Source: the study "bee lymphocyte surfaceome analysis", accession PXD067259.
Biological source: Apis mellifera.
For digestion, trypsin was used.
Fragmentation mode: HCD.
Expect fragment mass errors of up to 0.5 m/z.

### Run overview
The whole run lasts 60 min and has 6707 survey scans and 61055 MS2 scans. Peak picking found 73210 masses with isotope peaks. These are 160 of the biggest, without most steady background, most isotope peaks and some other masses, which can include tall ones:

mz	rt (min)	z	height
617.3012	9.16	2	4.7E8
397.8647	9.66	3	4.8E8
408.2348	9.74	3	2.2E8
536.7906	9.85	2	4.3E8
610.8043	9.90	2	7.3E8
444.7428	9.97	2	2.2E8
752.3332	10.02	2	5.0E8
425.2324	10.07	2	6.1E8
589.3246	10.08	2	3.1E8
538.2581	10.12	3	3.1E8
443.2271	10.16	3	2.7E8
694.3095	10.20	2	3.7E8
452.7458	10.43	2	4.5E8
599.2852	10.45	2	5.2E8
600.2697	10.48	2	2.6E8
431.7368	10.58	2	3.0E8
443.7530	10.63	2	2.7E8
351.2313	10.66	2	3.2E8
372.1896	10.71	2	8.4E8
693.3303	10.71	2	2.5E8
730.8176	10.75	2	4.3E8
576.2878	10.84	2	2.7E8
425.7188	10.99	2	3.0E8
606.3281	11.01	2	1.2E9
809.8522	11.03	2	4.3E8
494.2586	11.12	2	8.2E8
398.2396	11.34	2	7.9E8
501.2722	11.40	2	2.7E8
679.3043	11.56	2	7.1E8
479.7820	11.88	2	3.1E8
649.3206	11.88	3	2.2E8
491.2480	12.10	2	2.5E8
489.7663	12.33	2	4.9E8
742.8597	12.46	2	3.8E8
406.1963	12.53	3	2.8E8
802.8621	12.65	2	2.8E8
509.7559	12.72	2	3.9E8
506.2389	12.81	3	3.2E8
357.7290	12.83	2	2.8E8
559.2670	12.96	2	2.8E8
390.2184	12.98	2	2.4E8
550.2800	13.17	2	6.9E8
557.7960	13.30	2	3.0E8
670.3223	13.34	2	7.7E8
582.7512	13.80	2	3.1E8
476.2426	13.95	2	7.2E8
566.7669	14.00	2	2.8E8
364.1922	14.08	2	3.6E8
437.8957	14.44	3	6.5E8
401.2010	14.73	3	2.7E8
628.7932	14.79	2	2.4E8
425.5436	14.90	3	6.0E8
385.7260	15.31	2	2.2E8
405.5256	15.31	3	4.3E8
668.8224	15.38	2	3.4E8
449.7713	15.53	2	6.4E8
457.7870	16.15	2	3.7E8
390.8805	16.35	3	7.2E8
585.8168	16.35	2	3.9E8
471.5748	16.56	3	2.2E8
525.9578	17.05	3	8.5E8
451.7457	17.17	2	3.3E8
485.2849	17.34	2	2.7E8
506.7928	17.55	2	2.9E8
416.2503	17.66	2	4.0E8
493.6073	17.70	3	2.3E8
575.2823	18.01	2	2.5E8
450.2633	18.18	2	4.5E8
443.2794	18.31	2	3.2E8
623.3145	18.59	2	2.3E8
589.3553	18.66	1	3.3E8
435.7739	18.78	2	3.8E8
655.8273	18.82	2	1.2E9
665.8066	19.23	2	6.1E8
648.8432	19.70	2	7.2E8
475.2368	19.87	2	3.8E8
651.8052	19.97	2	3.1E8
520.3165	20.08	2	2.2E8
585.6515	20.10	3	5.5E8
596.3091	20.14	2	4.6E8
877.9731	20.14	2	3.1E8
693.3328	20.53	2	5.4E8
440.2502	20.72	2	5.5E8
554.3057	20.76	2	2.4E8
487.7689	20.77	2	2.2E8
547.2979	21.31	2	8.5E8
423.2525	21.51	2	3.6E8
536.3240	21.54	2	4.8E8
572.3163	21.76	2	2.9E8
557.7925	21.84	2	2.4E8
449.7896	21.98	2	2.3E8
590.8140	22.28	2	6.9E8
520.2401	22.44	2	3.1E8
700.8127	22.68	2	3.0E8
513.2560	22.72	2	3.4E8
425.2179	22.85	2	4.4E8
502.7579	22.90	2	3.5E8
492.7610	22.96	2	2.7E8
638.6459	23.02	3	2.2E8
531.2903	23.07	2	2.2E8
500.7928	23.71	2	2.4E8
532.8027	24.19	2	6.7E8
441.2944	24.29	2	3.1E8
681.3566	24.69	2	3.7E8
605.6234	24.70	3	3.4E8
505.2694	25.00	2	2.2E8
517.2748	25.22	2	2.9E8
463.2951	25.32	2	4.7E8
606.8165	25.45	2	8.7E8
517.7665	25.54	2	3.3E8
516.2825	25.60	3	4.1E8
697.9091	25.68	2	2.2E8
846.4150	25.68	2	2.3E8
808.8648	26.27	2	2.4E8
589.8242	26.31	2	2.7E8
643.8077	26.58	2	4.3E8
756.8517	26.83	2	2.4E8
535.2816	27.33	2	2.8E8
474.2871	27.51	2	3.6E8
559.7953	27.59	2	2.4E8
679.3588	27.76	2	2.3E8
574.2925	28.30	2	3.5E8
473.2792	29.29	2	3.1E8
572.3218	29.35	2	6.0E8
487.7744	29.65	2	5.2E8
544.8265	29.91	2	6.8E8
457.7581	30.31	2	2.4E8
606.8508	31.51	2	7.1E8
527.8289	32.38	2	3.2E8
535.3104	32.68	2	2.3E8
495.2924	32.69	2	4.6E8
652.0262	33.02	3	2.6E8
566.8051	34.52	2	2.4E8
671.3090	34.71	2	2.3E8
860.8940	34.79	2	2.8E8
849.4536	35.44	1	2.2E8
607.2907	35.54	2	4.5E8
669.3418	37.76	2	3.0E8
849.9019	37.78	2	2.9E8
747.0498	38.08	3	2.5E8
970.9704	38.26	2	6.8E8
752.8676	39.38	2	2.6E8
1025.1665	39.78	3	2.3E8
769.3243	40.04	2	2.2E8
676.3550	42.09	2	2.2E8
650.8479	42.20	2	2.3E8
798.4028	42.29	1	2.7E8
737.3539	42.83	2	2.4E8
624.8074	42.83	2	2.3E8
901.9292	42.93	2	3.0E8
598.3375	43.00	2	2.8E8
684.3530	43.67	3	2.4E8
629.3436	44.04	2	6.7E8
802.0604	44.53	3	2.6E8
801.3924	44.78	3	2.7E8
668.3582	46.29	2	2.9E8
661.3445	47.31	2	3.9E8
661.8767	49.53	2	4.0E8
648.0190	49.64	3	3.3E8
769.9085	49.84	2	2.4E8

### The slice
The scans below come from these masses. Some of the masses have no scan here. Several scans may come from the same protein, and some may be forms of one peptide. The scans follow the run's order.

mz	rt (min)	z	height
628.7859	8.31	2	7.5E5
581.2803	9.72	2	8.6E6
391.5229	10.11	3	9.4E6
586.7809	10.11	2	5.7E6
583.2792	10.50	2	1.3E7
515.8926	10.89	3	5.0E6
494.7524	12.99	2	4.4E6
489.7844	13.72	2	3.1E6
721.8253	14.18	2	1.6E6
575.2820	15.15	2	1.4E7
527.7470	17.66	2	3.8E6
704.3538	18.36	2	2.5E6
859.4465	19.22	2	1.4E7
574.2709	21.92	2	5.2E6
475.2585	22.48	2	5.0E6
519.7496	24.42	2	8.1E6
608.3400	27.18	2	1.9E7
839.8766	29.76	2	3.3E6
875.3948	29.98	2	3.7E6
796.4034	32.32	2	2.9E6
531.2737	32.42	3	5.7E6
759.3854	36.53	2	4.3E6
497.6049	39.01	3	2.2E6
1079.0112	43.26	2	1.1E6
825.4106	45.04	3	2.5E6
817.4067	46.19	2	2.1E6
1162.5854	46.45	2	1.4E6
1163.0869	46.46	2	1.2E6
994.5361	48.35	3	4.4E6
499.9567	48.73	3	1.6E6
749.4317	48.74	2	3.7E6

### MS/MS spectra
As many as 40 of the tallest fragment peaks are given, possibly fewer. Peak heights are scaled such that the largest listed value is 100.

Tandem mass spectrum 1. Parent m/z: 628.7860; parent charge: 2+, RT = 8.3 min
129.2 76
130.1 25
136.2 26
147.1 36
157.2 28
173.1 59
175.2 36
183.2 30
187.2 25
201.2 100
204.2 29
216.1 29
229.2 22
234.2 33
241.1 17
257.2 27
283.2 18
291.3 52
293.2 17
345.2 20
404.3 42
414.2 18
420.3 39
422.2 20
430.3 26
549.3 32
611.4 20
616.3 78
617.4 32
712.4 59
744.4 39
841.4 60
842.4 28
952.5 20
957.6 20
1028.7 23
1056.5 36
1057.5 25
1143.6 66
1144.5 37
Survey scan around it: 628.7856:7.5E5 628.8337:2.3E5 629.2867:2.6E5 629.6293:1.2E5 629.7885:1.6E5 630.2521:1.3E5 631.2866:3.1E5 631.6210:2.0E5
Likeliest peptide: ISSQEYEESGK
Confidence: confident
Source protein: Actin-like protein 6B (LOC552824, A0A7M7R975)
Peak identities:
129.2 → y1-18
136.2 → Imm-Y
147.1 → y1
173.1 → a2
183.2 → b2-18
187.2 → y2-17
201.2 → b2
204.2 → y2
291.3 → y3
420.3 → y4
549.3 → y5
712.4 → y6
841.4 → y7
842.4 → y7 isotope
952.5 → y8-17
1056.5 → y9
1057.5 → y9 isotope
1143.6 → y10
1144.5 → y10 isotope

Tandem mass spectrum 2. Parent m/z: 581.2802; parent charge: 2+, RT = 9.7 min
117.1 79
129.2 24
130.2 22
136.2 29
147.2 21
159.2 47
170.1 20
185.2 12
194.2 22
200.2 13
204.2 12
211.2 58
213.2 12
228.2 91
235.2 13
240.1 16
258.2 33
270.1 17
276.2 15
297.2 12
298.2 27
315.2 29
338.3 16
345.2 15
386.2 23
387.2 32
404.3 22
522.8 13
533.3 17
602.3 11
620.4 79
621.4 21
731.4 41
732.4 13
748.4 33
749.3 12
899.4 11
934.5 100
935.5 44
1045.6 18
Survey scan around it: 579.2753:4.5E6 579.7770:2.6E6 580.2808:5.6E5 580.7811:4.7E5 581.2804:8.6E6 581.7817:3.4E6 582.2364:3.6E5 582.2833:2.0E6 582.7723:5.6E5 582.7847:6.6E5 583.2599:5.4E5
Likeliest peptide: VQWQSEQEK
Confidence: confident
Source protein: ATPase family AAA domain-containing protein 3A homolog (551329, A0A7M7GJ41)
Peak identities:
129.2 → y1-18
147.2 → y1
159.2 → Imm-W
200.2 → a2
211.2 → b2-17
228.2 → b2
258.2 → y2-18 or y4-18^2
276.2 → y2
386.2 → a3 or y3-18
387.2 → y3-17
404.3 → y3
522.8 → y8-18^2
533.3 → y4
602.3 → y5-18
620.4 → y5
621.4 → y5 isotope
731.4 → y6-17
732.4 → y6-17 isotope
748.4 → y6
749.3 → y6 isotope
934.5 → y7
935.5 → y7 isotope
1045.6 → y8-17

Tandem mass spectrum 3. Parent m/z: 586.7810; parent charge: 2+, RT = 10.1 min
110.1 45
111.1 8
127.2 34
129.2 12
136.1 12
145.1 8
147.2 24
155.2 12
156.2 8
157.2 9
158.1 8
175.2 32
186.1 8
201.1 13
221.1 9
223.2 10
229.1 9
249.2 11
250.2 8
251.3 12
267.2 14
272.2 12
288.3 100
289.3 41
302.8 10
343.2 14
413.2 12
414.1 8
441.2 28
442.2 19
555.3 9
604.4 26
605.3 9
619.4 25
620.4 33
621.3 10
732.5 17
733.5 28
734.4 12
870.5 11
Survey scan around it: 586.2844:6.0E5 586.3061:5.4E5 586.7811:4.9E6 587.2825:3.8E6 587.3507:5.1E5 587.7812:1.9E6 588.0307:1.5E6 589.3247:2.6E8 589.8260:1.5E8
Likeliest peptide: SSEHISEDLR
Confidence: fairly confident
Source protein: ATPase family AAA domain-containing protein 3A homolog (551329, A0A7M7GJ41)
Peak identities:
110.1 → Imm-H
147.2 → a2
157.2 → b2-18 or y1-18
175.2 → y1
288.3 → y2
413.2 → a4
441.2 → b4
619.4 → y5
732.5 → y6

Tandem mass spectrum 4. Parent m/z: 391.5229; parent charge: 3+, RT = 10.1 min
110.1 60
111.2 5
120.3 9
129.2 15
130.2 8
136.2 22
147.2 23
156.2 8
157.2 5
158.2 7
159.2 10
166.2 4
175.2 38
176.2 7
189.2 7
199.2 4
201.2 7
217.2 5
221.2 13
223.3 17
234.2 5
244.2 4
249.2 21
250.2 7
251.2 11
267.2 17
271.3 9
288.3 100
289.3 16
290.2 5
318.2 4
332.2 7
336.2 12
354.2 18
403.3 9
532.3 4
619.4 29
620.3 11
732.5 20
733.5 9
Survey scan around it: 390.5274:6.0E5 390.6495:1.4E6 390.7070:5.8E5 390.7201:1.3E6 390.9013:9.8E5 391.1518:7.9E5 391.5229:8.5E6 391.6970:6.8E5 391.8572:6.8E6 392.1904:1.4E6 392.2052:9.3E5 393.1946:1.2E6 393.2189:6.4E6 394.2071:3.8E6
The same neutral mass as scan 3, in a different charge state and at about the same time. Recurring here: scan 3's y1, y2, y5 and y6.
Likeliest peptide: SSEHISEDLR
Confidence: confident
Source protein: ATPase family AAA domain-containing protein 3A homolog (551329, A0A7M7GJ41)
Peak identities:
110.1 → Imm-H
147.2 → a2
158.2 → y1-17
175.2 → y1
221.2 → b4^2
271.3 → y2-17
288.3 → y2
403.3 → y3
532.3 → y4
619.4 → y5
620.3 → y5 isotope
732.5 → y6
733.5 → y6 isotope

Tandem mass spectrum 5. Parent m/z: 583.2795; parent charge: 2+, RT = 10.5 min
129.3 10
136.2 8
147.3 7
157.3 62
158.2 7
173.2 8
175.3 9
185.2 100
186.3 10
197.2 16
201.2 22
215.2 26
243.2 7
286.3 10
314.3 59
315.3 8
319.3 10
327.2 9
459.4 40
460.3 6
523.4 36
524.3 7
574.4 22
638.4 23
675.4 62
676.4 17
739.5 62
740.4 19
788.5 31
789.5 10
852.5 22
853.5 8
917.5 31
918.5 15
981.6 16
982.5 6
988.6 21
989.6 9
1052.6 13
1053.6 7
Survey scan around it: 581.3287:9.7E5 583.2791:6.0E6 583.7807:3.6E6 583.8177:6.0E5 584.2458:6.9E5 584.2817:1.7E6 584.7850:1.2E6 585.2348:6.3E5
Likeliest peptide: IAEITDGM[Oxidation]SGR
Confidence: confident
Source protein: ATPase family AAA domain-containing protein 3A homolog (551329, A0A7M7GJ41)
Peak identities:
157.3 → a2
175.3 → y1
185.2 → b2
215.2 → y2-17
286.3 → a3
314.3 → b3
319.3 → y3
523.4 → y5
524.3 → y5 isotope
574.4 → p-18^2
638.4 → y6
739.5 → y7
740.4 → y7 isotope
852.5 → y8
853.5 → y8 isotope
981.6 → y9
982.5 → y9 isotope
1052.6 → y10
1053.6 → y10 isotope

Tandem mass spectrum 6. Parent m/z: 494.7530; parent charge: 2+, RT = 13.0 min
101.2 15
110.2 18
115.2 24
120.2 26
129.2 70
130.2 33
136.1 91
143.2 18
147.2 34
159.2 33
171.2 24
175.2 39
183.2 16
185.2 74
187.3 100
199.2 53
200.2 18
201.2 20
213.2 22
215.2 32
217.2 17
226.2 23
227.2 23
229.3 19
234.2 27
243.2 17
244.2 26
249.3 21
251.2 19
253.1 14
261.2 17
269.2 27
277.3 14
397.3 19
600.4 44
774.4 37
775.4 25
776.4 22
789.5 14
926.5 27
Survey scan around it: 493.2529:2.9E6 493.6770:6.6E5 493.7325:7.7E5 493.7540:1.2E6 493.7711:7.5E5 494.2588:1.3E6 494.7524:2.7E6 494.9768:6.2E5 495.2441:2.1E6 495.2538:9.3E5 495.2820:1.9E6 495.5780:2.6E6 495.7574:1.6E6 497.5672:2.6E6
Likeliest peptide: VLDYTYSK
Confidence: fairly confident
Source protein: Actin-like protein 6B (LOC552824, A0A7M7R975)
Peak identities:
129.2 → y1-18
136.1 → Imm-Y
147.2 → y1
185.2 → a2
213.2 → b2
217.2 → y2-17
234.2 → y2
397.3 → y3

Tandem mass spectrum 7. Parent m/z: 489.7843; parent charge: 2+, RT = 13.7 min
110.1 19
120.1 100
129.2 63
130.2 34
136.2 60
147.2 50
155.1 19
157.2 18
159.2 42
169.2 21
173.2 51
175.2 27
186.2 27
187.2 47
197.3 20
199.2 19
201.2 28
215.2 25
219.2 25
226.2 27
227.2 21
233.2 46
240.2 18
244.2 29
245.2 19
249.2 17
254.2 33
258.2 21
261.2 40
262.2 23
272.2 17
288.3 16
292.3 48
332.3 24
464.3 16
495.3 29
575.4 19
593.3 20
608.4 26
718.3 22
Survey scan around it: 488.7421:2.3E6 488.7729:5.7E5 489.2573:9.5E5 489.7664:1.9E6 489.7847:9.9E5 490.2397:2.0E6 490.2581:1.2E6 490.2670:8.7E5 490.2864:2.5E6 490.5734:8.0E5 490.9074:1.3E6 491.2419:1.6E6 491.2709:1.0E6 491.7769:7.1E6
Likeliest peptide: VGTIIYANK
Confidence: confident
Source protein: Torsin-1A (LOC724985, A0A7M7G7S3)
Peak identities:
129.2 → a2
136.2 → Imm-Y
147.2 → y1
157.2 → b2
240.2 → b3-18
244.2 → y2-17
258.2 → b3
261.2 → y2
332.3 → y3
495.3 → y4
608.4 → y5
718.3 → b7

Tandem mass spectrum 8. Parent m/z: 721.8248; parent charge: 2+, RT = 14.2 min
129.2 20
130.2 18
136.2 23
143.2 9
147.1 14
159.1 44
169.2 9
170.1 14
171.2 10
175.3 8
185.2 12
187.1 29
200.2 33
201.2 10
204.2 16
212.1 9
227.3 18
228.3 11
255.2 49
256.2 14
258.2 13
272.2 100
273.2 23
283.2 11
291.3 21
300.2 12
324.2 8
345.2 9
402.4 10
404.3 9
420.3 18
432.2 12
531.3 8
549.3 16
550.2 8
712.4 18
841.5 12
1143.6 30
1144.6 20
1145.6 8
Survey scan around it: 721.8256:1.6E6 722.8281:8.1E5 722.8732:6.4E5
Against scan 1, this peptide measures about 186.08 Da heavier. Shared peaks include scan 1's y1, y2, y3, y4, y5, y6, y7 and y10.
Likeliest peptide: WISSQEYEESGK
Confidence: confident
Source protein: Actin-like protein 6B (LOC552824, A0A7M7R975)
Peak identities:
129.2 → y1-18
136.2 → Imm-Y
147.1 → y1
187.1 → y2-17
204.2 → y2
272.2 → a2
283.2 → b2-17
291.3 → y3
300.2 → b2
402.4 → y4-18
420.3 → y4
531.3 → y5-18
549.3 → y5
712.4 → y6
841.5 → y7
1143.6 → y10
1144.6 → y10 isotope

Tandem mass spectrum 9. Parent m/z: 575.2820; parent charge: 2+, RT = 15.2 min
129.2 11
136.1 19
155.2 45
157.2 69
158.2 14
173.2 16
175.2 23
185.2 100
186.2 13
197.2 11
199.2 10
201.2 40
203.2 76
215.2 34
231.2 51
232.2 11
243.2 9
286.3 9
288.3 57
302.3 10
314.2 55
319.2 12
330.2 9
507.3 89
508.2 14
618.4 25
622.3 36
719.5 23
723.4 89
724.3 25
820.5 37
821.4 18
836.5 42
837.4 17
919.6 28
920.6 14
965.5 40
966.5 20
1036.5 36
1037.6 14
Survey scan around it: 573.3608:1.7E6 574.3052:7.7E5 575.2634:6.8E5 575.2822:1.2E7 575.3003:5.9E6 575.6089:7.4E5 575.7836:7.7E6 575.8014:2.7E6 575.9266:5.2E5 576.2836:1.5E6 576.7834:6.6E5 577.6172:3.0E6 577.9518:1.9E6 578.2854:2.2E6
Against scan 5, the neutral mass is about 15.99 Da lighter. Shared peaks include scan 5's b2, b3, y1 and y3. Moved by the same mass: that scan's y5 to 507.3, y6 to 622.3, y7 to 723.4, y8 to 836.5, y9 to 965.5.
Likeliest peptide: IAEITDGMSGR
Confidence: confident
Source protein: ATPase family AAA domain-containing protein 3A homolog (551329, A0A7M7GJ41)
Peak identities:
157.2 → a2
175.2 → y1
185.2 → b2
215.2 → y2-17
232.2 → y2
286.3 → a3
302.3 → y3-17
314.2 → b3
319.2 → y3
507.3 → y5
508.2 → y5 isotope
622.3 → y6
723.4 → y7
724.3 → y7 isotope
836.5 → y8
837.4 → y8 isotope
965.5 → y9
966.5 → y9 isotope
1036.5 → y10
1037.6 → y10 isotope

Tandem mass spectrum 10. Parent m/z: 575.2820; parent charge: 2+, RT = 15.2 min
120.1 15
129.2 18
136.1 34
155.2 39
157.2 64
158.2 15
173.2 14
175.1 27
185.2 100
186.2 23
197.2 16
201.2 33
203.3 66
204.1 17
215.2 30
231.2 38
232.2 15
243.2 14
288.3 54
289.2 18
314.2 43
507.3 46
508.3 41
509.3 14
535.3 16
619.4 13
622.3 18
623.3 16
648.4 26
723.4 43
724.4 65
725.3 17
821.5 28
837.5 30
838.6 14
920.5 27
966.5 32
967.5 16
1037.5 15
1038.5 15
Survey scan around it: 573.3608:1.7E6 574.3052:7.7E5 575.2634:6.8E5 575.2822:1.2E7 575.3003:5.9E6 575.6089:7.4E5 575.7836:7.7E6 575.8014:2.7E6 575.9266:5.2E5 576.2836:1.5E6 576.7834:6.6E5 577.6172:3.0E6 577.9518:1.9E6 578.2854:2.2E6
The same precursor as scan 9 and at about the same time. The peaks in common include that scan's b2, b3, y1, y2, y5, y6 and y7.
Likeliest peptide: IAEITDGMSGR
Confidence: confident
Source protein: ATPase family AAA domain-containing protein 3A homolog (551329, A0A7M7GJ41)
Peak identities:
157.2 → a2
175.1 → y1
185.2 → b2
215.2 → y2-17
232.2 → y2
314.2 → b3
507.3 → y5
622.3 → y6
723.4 → y7

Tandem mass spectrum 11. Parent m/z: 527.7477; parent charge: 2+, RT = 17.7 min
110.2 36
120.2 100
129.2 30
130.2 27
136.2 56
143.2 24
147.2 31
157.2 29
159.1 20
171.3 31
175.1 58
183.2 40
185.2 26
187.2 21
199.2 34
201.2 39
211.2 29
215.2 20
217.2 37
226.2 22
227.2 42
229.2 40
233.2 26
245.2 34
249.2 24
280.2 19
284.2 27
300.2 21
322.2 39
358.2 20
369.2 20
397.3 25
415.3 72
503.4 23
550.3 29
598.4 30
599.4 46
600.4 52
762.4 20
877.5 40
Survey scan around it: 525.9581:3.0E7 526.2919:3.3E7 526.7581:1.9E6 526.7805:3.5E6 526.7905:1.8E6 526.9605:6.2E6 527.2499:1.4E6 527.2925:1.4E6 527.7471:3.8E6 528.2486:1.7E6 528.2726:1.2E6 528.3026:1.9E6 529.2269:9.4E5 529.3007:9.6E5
Likeliest peptide: LDEM[Oxidation]VEFR
Confidence: confident
Source protein: ATPase family AAA domain-containing protein 3A homolog (551329, A0A7M7GJ41)
Peak identities:
120.2 → Imm-F
157.2 → y1-18
175.1 → y1
201.2 → a2
211.2 → b2-18
229.2 → b2
322.2 → y2
358.2 → b3
550.3 → y4

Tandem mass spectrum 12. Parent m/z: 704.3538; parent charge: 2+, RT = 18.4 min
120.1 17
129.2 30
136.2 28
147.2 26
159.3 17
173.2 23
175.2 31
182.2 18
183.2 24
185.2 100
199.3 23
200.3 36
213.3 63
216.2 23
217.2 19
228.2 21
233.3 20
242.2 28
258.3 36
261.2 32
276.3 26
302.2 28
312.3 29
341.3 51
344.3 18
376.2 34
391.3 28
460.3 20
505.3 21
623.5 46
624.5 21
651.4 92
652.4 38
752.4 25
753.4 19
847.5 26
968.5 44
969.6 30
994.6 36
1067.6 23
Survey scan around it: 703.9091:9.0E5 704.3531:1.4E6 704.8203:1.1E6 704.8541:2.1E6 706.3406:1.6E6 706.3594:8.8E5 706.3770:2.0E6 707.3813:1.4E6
Likeliest peptide: VLQVSETPYDEK
Confidence: confident
Source protein: Actin-like protein 6B (LOC552824, A0A7M7R975)
Peak identities:
129.2 → y1-18
136.2 → Imm-Y
147.2 → y1
185.2 → a2
213.3 → b2
258.3 → y2-18
276.3 → y2
341.3 → b3
391.3 → y3
651.4 → y5
652.4 → y5 isotope
752.4 → y6
968.5 → y8
969.6 → y8 isotope
1067.6 → y9

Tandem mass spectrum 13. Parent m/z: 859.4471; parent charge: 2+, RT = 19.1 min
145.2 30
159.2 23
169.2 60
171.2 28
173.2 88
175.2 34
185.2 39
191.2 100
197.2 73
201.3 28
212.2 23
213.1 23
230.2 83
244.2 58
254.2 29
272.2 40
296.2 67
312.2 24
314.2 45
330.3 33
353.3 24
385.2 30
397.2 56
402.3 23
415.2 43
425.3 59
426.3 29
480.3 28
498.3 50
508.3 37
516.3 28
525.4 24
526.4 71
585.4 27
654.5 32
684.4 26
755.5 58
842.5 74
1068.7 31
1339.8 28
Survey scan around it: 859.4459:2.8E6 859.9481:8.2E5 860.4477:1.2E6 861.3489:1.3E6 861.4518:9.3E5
Likeliest peptide: TKPVVETPSETTSVATA
Confidence: confident
Source protein: ATPase family AAA domain-containing protein 3A homolog (551329, A0A7M7GJ41)
Peak identities:
191.2 → y2
212.2 → b2-18
213.1 → b2-17
230.2 → b2
244.2 → y3-18
426.3 → b4
508.3 → b5-17
525.4 → b5
585.4 → b11^2
654.5 → b6
755.5 → b7
1068.7 → b10
1339.8 → b13-18

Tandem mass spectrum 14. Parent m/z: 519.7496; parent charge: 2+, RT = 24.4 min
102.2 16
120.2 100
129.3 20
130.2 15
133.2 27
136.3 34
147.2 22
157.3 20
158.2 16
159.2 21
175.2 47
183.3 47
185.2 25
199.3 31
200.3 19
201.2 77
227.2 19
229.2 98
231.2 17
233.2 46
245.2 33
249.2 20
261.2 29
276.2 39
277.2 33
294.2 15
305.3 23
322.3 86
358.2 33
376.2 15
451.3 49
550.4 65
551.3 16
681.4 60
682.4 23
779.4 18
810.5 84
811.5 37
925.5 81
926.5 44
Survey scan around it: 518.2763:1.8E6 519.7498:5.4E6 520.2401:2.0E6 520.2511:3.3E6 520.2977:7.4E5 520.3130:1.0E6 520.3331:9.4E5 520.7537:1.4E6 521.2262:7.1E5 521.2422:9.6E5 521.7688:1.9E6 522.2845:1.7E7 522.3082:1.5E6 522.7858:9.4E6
Against scan 11, the neutral mass is about 16.00 Da lighter. The peaks in common include scan 11's b2, b3, y1, y2 and y4.
Likeliest peptide: LDEMVEFR
Confidence: confident
Source protein: ATPase family AAA domain-containing protein 3A homolog (551329, A0A7M7GJ41)
Peak identities:
120.2 → Imm-F
157.3 → y1-18
175.2 → y1
201.2 → a2
229.2 → b2
305.3 → y2-17
322.3 → y2
358.2 → b3
451.3 → y3
550.4 → y4
551.3 → y4 isotope
681.4 → y5
682.4 → y5 isotope
810.5 → y6
811.5 → y6 isotope
925.5 → y7
926.5 → y7 isotope

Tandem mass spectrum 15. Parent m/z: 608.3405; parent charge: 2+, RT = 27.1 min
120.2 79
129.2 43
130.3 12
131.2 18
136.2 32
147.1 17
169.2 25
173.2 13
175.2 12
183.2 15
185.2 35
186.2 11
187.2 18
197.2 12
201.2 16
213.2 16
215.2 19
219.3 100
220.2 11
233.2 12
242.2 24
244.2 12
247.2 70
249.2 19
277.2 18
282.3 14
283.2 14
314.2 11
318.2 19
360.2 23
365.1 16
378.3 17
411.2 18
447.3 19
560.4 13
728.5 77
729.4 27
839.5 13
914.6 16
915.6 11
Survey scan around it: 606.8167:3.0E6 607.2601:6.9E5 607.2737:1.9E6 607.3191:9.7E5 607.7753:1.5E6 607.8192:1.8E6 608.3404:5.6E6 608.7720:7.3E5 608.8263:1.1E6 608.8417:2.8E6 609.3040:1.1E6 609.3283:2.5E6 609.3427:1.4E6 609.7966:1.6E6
Likeliest peptide: FVLQPAIEGNK
Confidence: confident
Source protein: ATPase family AAA domain-containing protein 3A homolog (551329, A0A7M7GJ41)
Peak identities:
129.2 → y1-18
147.1 → y1
219.3 → a2
244.2 → y2-17
247.2 → b2
318.2 → y3
360.2 → b3
447.3 → y4
560.4 → y5
728.5 → y7
729.4 → y7 isotope
839.5 → y8-17

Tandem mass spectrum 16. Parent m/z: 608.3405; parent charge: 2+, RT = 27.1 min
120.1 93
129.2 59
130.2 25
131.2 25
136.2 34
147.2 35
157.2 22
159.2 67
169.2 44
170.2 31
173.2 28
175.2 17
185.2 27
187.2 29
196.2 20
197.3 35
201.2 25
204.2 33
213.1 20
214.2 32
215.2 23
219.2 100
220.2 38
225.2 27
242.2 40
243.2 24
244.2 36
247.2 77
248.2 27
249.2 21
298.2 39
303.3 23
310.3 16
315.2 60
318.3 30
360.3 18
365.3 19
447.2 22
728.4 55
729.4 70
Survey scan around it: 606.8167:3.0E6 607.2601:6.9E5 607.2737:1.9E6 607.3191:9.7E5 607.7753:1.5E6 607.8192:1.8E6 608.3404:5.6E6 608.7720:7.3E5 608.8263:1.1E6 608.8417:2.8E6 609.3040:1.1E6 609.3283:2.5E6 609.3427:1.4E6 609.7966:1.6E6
The same precursor as scan 15 and at about the same time. The peaks in common include scan 15's b2, b3, y1, y3, y4 and y7.
Likeliest peptide: FVLQPAIEGNK
Confidence: confident
Source protein: ATPase family AAA domain-containing protein 3A homolog (551329, A0A7M7GJ41)
Peak identities:
129.2 → y1-18
147.2 → y1
219.2 → a2
247.2 → b2
318.3 → y3
360.3 → b3
447.2 → y4
728.4 → y7

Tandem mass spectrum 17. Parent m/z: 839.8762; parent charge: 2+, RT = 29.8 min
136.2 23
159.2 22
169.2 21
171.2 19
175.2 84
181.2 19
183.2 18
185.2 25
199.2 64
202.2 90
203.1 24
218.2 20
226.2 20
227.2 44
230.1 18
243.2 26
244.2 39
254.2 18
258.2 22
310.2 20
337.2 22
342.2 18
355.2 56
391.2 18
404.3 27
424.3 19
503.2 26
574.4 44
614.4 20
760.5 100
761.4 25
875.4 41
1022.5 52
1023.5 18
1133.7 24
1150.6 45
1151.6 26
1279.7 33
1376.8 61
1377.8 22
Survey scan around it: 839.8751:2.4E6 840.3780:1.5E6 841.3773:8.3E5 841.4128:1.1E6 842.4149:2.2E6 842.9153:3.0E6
Likeliest peptide: SNTPEQFDWAVNDR
Confidence: confident
Source protein: ATPase family AAA domain-containing protein 3A homolog (551329, A0A7M7GJ41)
Peak identities:
159.2 → Imm-W
175.2 → y1
185.2 → b2-17
202.2 → b2
404.3 → y3
503.2 → y4
574.4 → y5
760.5 → y6
761.4 → y6 isotope
875.4 → y7
1022.5 → y8
1023.5 → y8 isotope
1150.6 → y9
1151.6 → y9 isotope
1279.7 → y10
1376.8 → y11
1377.8 → y11 isotope

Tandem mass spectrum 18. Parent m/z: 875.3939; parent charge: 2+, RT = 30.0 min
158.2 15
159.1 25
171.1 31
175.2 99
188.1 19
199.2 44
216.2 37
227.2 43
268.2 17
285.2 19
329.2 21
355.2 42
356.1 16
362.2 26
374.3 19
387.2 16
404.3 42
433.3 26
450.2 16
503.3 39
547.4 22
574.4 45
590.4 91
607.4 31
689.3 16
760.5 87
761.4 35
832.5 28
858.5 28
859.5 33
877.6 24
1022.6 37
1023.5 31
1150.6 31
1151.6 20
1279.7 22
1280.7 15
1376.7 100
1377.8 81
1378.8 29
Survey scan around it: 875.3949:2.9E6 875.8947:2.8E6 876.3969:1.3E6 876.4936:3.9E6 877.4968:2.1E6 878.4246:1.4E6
Relative to scan 17, the neutral mass is about 71.04 Da heavier. Shared peaks include that scan's y3, y4, y5, y6, y8, y9, y10 and y11.
Likeliest peptide: ASNTPEQFDWAVNDR
Confidence: confident
Source protein: ATPase family AAA domain-containing protein 3A homolog (551329, A0A7M7GJ41)
Peak identities:
158.2 → y1-17
175.2 → y1
374.3 → b4
387.2 → y3-17
404.3 → y3
503.3 → y4
574.4 → y5
689.3 → y11^2
760.5 → y6
761.4 → y6 isotope
858.5 → y7-17 or b8-17
1022.6 → y8
1023.5 → y8 isotope
1150.6 → y9
1151.6 → y9 isotope
1279.7 → y10
1280.7 → y10 isotope
1376.7 → y11
1377.8 → y11 isotope

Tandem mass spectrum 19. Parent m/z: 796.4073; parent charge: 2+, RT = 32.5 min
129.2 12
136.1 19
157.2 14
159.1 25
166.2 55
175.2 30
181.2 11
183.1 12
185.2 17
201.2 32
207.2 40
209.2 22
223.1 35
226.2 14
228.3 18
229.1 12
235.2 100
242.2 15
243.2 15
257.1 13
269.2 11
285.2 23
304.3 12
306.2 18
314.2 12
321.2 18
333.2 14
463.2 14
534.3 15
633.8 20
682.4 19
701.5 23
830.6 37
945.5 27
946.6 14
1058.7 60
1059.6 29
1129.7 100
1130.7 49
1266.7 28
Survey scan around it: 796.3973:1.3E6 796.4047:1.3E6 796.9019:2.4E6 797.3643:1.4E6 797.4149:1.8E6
Likeliest peptide: DLPHALDENGLIER
Confidence: confident
Source protein: ADP-ribosylation factor-like protein 8B-A (552448, A0A7M7RAD4)
Peak identities:
157.2 → y1-18
175.2 → y1
201.2 → a2
304.3 → y2
463.2 → b4
534.3 → b5
682.4 → y12^2
701.5 → y6
830.6 → y7
945.5 → y8
946.6 → y8 isotope
1058.7 → y9
1059.6 → y9 isotope
1129.7 → y10
1130.7 → y10 isotope
1266.7 → y11

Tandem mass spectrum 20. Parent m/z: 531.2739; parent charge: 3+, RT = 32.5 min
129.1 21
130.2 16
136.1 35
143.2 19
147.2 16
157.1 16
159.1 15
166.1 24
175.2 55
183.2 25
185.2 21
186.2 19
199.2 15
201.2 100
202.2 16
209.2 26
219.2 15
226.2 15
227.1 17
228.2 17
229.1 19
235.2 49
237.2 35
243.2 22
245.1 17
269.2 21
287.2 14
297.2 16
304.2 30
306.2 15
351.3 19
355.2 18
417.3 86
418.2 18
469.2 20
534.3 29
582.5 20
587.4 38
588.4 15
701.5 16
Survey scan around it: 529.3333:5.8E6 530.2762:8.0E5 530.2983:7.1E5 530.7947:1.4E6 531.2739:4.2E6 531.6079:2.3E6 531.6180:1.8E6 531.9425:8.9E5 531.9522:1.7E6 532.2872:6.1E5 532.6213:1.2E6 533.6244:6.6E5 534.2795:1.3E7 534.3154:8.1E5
Same neutral mass as scan 19, in a different charge state and at about the same time. Recurring here: scan 19's b5, y1, y2 and y6.
Likeliest peptide: DLPHALDENGLIER
Confidence: confident
Source protein: ADP-ribosylation factor-like protein 8B-A (552448, A0A7M7RAD4)
Peak identities:
157.1 → y1-18
175.2 → y1
201.2 → a2
209.2 → y3^2
229.1 → b2
287.2 → y2-17
304.2 → y2
351.3 → y6^2
417.3 → y3
418.2 → y3 isotope
534.3 → b5
587.4 → y5
701.5 → y6

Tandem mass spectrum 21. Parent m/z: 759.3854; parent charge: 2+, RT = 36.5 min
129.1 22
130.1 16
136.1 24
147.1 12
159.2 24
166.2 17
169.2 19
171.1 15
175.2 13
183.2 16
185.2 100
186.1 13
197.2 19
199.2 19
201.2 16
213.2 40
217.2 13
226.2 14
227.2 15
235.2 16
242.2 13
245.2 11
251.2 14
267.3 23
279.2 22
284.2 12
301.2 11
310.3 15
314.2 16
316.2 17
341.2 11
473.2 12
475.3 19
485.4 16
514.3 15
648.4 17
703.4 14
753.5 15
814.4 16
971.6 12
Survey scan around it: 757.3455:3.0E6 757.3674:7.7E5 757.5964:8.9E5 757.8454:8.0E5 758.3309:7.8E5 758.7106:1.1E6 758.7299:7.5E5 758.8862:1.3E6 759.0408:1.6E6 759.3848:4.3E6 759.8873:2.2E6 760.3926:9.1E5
Likeliest peptide: VIQSDAEYHPVLF
Confidence: leaning
Source protein: Actin-like protein 6B (LOC552824, A0A7M7R975), if the peptide is right
Peak identities:
136.1 → Imm-Y
166.2 → y1
185.2 → a2
213.2 → b2
279.2 → y2
341.2 → b3
475.3 → y4

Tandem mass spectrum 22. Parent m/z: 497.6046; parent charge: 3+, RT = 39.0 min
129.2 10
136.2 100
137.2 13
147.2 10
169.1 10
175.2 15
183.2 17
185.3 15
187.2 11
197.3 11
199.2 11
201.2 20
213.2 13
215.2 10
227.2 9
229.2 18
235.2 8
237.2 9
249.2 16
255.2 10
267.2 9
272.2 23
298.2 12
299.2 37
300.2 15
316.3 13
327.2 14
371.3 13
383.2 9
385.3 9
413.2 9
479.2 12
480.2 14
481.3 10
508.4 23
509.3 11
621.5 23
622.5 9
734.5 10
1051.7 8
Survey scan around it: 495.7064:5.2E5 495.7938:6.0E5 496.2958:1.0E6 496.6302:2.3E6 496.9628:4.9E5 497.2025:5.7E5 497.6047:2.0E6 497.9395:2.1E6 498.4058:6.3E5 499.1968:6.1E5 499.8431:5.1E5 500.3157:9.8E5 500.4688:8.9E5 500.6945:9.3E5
Likeliest peptide: YYIDTTILHVPR
Confidence: confident
Source protein: Actin-like protein 6B (LOC552824, A0A7M7R975)
Peak identities:
136.2 → Imm-Y
175.2 → y1
272.2 → y2
299.2 → a2
327.2 → b2
371.3 → y3
508.4 → y4
621.5 → y5
622.5 → y5 isotope
734.5 → y6
1051.7 → y9

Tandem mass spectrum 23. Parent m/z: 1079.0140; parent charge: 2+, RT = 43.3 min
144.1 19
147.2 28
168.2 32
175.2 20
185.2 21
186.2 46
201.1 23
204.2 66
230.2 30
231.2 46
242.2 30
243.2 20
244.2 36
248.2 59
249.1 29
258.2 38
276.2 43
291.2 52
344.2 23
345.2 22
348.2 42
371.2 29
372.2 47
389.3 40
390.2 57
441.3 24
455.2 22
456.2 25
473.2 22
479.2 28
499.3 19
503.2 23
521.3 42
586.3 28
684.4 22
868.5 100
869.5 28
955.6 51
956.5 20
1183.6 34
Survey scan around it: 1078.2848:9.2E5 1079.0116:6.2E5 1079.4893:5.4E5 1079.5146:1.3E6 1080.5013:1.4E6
Likeliest peptide: QFLQDNDIDLSPSYMVGSK
Confidence: confident
Source protein: Actin-like protein 6B (LOC552824, A0A7M7R975)
Peak identities:
147.2 → y1
248.2 → a2
258.2 → b2-18
276.2 → b2
291.2 → y3
371.2 → b3-18
372.2 → b3-17 or y4-18
389.3 → b3
390.2 → y4
499.3 → b4-18
521.3 → y5
684.4 → y6
868.5 → y8
869.5 → y8 isotope
955.6 → y9
1183.6 → y11

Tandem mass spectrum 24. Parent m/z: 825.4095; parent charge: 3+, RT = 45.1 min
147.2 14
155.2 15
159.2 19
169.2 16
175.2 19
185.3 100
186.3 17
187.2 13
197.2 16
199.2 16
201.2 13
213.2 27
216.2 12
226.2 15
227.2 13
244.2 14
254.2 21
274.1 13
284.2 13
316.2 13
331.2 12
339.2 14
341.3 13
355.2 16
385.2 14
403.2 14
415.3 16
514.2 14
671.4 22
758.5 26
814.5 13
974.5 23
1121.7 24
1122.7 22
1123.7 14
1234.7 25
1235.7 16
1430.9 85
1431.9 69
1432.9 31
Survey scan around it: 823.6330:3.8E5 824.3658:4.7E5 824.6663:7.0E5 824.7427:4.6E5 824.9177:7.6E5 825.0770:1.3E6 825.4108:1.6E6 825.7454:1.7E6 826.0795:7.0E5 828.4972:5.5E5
Likeliest peptide: VIQSDAEYHPVLFSESPWNVR isolated at M+1
Confidence: confident
Source protein: Actin-like protein 6B (LOC552824, A0A7M7R975)
Peak identities:
159.2 → Imm-W
175.2 → y1
185.3 → a2
213.2 → b2
274.1 → y2
341.3 → b3
671.4 → y5
758.5 → y6
974.5 → y8
1121.7 → y9
1234.7 → y10
1235.7 → y10 isotope
1430.9 → y12
1431.9 → y12 isotope

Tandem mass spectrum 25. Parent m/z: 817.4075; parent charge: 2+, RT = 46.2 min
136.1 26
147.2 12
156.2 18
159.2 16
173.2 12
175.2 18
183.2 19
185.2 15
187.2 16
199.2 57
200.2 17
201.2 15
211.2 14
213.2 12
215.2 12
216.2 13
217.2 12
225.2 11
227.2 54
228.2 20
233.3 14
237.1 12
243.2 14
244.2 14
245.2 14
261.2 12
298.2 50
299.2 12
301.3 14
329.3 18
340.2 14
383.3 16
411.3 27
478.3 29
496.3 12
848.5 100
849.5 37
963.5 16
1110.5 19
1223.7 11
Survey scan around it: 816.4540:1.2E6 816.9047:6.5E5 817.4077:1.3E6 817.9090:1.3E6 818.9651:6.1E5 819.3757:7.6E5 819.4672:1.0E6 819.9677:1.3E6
Likeliest peptide: IPEALFDPSMVQMR
Confidence: confident
Source protein: Actin-like protein 6B (LOC552824, A0A7M7R975)
Peak identities:
175.2 → y1
183.2 → a2
211.2 → b2
340.2 → b3
383.3 → a4
411.3 → b4
496.3 → a5
848.5 → y7
849.5 → y7 isotope
963.5 → y8
1110.5 → y9
1223.7 → y10

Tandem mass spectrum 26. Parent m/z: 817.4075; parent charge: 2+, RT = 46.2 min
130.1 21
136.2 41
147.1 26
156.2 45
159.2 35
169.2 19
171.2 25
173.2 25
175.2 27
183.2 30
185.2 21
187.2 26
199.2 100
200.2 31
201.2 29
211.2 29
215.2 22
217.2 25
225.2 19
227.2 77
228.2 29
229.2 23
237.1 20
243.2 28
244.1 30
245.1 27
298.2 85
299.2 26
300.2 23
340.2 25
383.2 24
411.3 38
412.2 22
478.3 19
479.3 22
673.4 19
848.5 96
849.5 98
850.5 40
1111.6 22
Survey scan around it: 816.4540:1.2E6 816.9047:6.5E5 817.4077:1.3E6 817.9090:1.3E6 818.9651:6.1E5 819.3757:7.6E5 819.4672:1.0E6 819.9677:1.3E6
The same precursor as scan 25 and at about the same time. The peaks in common include that scan's b2, b3, b4, y1 and y7.
Likeliest peptide: IPEALFDPSMVQMR
Confidence: fairly confident
Source protein: Actin-like protein 6B (LOC552824, A0A7M7R975)
Peak identities:
175.2 → y1
183.2 → a2
211.2 → b2
340.2 → b3
383.2 → a4
411.3 → b4
848.5 → y7

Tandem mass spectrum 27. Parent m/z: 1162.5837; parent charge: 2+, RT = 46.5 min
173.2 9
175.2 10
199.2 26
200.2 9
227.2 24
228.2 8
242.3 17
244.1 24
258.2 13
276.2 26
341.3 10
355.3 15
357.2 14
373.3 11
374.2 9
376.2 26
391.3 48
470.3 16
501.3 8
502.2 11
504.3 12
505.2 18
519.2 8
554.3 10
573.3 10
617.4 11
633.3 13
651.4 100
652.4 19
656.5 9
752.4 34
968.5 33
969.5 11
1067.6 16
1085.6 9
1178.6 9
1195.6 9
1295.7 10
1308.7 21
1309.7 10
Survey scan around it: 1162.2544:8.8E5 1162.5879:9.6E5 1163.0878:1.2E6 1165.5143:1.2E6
Against scan 12, this peptide measures about 916.46 Da heavier. Shared peaks include that scan's y2, y3, y5, y6, y8 and y9.
Likeliest peptide: LIQDFQATVLQVSETPYDEK
Confidence: confident
Source protein: Actin-like protein 6B (LOC552824, A0A7M7R975)
Peak identities:
199.2 → a2
227.2 → b2
258.2 → y2-18
276.2 → y2
355.3 → b3
373.3 → y3-18
391.3 → y3
470.3 → b4
554.3 → y4
617.4 → b5
633.3 → y5-18
651.4 → y5
652.4 → y5 isotope
752.4 → y6
968.5 → y8
969.5 → y8 isotope
1067.6 → y9
1178.6 → y10-17
1195.6 → y10
1308.7 → y11
1309.7 → y11 isotope

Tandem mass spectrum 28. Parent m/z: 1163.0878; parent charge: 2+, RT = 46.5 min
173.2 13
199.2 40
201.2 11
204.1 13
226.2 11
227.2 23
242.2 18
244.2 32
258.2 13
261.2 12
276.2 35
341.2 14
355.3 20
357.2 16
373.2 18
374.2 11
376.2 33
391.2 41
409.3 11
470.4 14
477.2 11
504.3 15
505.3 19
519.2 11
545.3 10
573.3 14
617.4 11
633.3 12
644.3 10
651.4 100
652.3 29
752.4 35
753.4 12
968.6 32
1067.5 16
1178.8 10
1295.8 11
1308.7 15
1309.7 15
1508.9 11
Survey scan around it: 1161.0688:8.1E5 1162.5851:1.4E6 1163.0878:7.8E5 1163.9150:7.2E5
Likeliest peptide: LIQDFQATVLQVSETPYDEK isolated at M+1
Confidence: confident
Source protein: Actin-like protein 6B (LOC552824, A0A7M7R975)
Peak identities:
199.2 → a2
227.2 → b2
258.2 → y2-18
276.2 → y2
355.3 → b3
373.2 → y3-18
391.2 → y3
470.4 → b4
617.4 → b5
633.3 → y5-18
651.4 → y5
652.3 → y5 isotope
752.4 → y6
753.4 → y6 isotope
968.6 → y8
1067.5 → y9
1308.7 → y11
1309.7 → y11 isotope
1508.9 → y13

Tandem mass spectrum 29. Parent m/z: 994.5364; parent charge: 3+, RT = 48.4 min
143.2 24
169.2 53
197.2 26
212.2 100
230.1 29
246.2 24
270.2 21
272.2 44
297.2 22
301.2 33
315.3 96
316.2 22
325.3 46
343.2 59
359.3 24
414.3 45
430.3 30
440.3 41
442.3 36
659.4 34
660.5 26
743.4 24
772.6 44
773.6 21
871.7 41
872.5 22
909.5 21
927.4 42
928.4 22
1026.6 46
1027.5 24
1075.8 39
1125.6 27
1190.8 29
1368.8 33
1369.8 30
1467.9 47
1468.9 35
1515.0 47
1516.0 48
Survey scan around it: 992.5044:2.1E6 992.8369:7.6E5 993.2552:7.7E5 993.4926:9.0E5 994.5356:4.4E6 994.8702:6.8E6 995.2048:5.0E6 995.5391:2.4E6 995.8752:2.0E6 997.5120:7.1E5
Likeliest peptide: ATGIVVDSGATHTSAVPVQDGFVLTQAIVK
Confidence: fairly confident
Source protein: Actin-like protein 6B (LOC552824, A0A7M7R975)
Peak identities:
212.2 → b3-18
230.1 → b3
246.2 → y2
325.3 → b4-18
343.2 → b4
359.3 → y3
430.3 → y4
442.3 → b5
659.4 → y6
743.4 → b8
772.6 → y7
773.6 → y7 isotope
871.7 → y8
872.5 → y8 isotope
1075.8 → y10
1190.8 → y11
1368.8 → b15 or b28^2
1467.9 → b16
1468.9 → b16 isotope
1515.0 → y14
1516.0 → y14 isotope

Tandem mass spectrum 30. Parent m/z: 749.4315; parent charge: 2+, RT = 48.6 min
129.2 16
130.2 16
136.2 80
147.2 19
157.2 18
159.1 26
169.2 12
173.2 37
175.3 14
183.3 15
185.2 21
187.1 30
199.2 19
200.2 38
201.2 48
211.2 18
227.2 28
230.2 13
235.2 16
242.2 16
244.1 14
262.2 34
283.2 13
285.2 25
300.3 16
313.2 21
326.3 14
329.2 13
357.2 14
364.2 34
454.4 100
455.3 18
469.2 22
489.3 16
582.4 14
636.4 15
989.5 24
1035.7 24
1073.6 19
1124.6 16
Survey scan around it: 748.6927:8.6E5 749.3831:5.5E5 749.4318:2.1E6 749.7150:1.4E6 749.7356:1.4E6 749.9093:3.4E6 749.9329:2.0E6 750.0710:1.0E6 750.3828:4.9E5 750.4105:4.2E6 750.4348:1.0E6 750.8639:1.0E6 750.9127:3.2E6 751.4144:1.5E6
Likeliest peptide: SIYVPEIEIPPIK
Confidence: confident
Source protein: ATPase family AAA domain-containing protein 3A homolog (551329, A0A7M7GJ41)
Peak identities:
129.2 → y1-18
136.2 → Imm-Y
147.2 → y1
173.2 → a2
183.3 → b2-18
201.2 → b2
242.2 → y2-18
357.2 → y3
364.2 → b3
454.4 → y4
455.3 → y4 isotope
1035.7 → y9

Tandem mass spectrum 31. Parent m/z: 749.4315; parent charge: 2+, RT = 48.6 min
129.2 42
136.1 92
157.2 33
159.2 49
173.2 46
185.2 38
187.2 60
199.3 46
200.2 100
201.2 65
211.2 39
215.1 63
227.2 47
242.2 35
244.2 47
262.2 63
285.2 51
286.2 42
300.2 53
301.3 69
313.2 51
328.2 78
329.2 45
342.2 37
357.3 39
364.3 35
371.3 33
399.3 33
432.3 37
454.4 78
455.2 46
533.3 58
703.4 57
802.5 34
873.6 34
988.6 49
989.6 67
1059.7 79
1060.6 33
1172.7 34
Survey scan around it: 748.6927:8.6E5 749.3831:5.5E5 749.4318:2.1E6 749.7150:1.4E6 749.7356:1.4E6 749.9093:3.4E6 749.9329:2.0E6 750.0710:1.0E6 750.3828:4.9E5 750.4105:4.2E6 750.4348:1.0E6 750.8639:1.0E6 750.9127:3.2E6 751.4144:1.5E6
The same precursor as scan 30 and at about the same time. Recurring here: scan 30's b3, y3 and y4.
Likeliest peptide: SIYVPEIEIPPIK
Confidence: fairly confident
Source protein: ATPase family AAA domain-containing protein 3A homolog (551329, A0A7M7GJ41)
Peak identities:
129.2 → y1-18
136.1 → Imm-Y
173.2 → a2
242.2 → y2-18
357.3 → y3
364.3 → b3
454.4 → y4
802.5 → b7

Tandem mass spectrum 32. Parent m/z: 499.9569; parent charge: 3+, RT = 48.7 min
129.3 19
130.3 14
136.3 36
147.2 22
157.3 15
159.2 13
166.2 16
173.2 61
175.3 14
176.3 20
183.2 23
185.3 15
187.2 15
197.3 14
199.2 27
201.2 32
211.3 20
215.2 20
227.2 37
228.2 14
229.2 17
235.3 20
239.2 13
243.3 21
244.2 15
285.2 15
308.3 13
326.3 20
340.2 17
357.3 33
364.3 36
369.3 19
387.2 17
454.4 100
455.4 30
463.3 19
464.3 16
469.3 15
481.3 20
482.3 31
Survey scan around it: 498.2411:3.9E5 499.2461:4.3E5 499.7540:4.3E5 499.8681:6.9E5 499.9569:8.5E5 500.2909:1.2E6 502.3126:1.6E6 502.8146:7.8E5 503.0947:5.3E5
The same neutral mass as scan 30, at another charge and at about the same time. The peaks in common include that scan's b2, b3, y1, y3 and y4.
Likeliest peptide: SIYVPEIEIPPIK
Confidence: confident
Source protein: ATPase family AAA domain-containing protein 3A homolog (551329, A0A7M7GJ41)
Peak identities:
136.3 → Imm-Y
147.2 → y1
173.2 → a2
201.2 → b2
243.3 → y2-17
357.3 → y3
364.3 → b3
454.4 → y4
455.4 → y4 isotope
463.3 → b4

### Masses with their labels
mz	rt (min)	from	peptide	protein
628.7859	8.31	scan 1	ISSQEYEESGK	Actin-like protein 6B (A0A7M7R975)
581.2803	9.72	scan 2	VQWQSEQEK	ATPase family AAA domain-containing protein 3A homolog (A0A7M7GJ41)
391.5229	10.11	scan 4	SSEHISEDLR	ATPase family AAA domain-containing protein 3A homolog (A0A7M7GJ41)
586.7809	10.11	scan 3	SSEHISEDLR	ATPase family AAA domain-containing protein 3A homolog (A0A7M7GJ41)
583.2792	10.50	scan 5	IAEITDGM[Oxidation]SGR	ATPase family AAA domain-containing protein 3A homolog (A0A7M7GJ41)
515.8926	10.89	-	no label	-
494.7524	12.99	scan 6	VLDYTYSK	Actin-like protein 6B (A0A7M7R975)
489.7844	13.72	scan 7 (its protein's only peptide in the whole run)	VGTIIYANK	Torsin-1A (A0A7M7G7S3) (rests on one peptide)
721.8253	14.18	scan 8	WISSQEYEESGK	Actin-like protein 6B (A0A7M7R975)
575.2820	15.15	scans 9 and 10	IAEITDGMSGR	ATPase family AAA domain-containing protein 3A homolog (A0A7M7GJ41)
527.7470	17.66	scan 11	LDEM[Oxidation]VEFR	ATPase family AAA domain-containing protein 3A homolog (A0A7M7GJ41)
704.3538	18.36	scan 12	VLQVSETPYDEK	Actin-like protein 6B (A0A7M7R975)
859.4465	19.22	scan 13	TKPVVETPSETTSVATA	ATPase family AAA domain-containing protein 3A homolog (A0A7M7GJ41)
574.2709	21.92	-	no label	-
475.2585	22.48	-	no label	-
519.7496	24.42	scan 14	LDEMVEFR	ATPase family AAA domain-containing protein 3A homolog (A0A7M7GJ41)
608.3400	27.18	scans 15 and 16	FVLQPAIEGNK	ATPase family AAA domain-containing protein 3A homolog (A0A7M7GJ41)
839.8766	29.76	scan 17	SNTPEQFDWAVNDR	ATPase family AAA domain-containing protein 3A homolog (A0A7M7GJ41)
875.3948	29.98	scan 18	ASNTPEQFDWAVNDR	ATPase family AAA domain-containing protein 3A homolog (A0A7M7GJ41)
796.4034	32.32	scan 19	DLPHALDENGLIER	ADP-ribosylation factor-like protein 8B-A (A0A7M7RAD4)
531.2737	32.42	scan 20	DLPHALDENGLIER	ADP-ribosylation factor-like protein 8B-A (A0A7M7RAD4)
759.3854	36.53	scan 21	VIQSDAEYHPVLF (uncertain)	Actin-like protein 6B (A0A7M7R975), if the peptide is right
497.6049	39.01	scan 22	YYIDTTILHVPR	Actin-like protein 6B (A0A7M7R975)
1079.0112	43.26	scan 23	QFLQDNDIDLSPSYMVGSK	Actin-like protein 6B (A0A7M7R975)
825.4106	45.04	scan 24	VIQSDAEYHPVLFSESPWNVR isolated at M+1	Actin-like protein 6B (A0A7M7R975)
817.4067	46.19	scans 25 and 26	IPEALFDPSMVQMR	Actin-like protein 6B (A0A7M7R975)
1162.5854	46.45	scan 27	LIQDFQATVLQVSETPYDEK	Actin-like protein 6B (A0A7M7R975)
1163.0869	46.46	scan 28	LIQDFQATVLQVSETPYDEK isolated at M+1	Actin-like protein 6B (A0A7M7R975)
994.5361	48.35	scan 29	ATGIVVDSGATHTSAVPVQDGFVLTQAIVK	Actin-like protein 6B (A0A7M7R975)
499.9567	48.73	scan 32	SIYVPEIEIPPIK	ATPase family AAA domain-containing protein 3A homolog (A0A7M7GJ41)
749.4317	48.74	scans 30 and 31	SIYVPEIEIPPIK	ATPase family AAA domain-containing protein 3A homolog (A0A7M7GJ41)

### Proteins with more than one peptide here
- Scans 1, 6, 8, 12, 22, 23, 24, 25, 26, 27, 28 and 29: 10 peptides of Actin-like protein 6B (LOC552824, A0A7M7R975). These scans cover residues 76-87, 110-138, 173-202, 216-234, 266-285, 312-325 and 421-432 of its 440 residues. Scan 21 may belong here too.
- Scans 2, 3, 4, 5, 9, 10, 11, 13, 14, 15, 16, 17, 18, 30, 31 and 32: 9 peptides of ATPase family AAA domain-containing protein 3A homolog (551329, A0A7M7GJ41). These scans cover residues 418-427, 449-471, 489-499, 515-525, 566-574 and 579-608 of its 608 residues.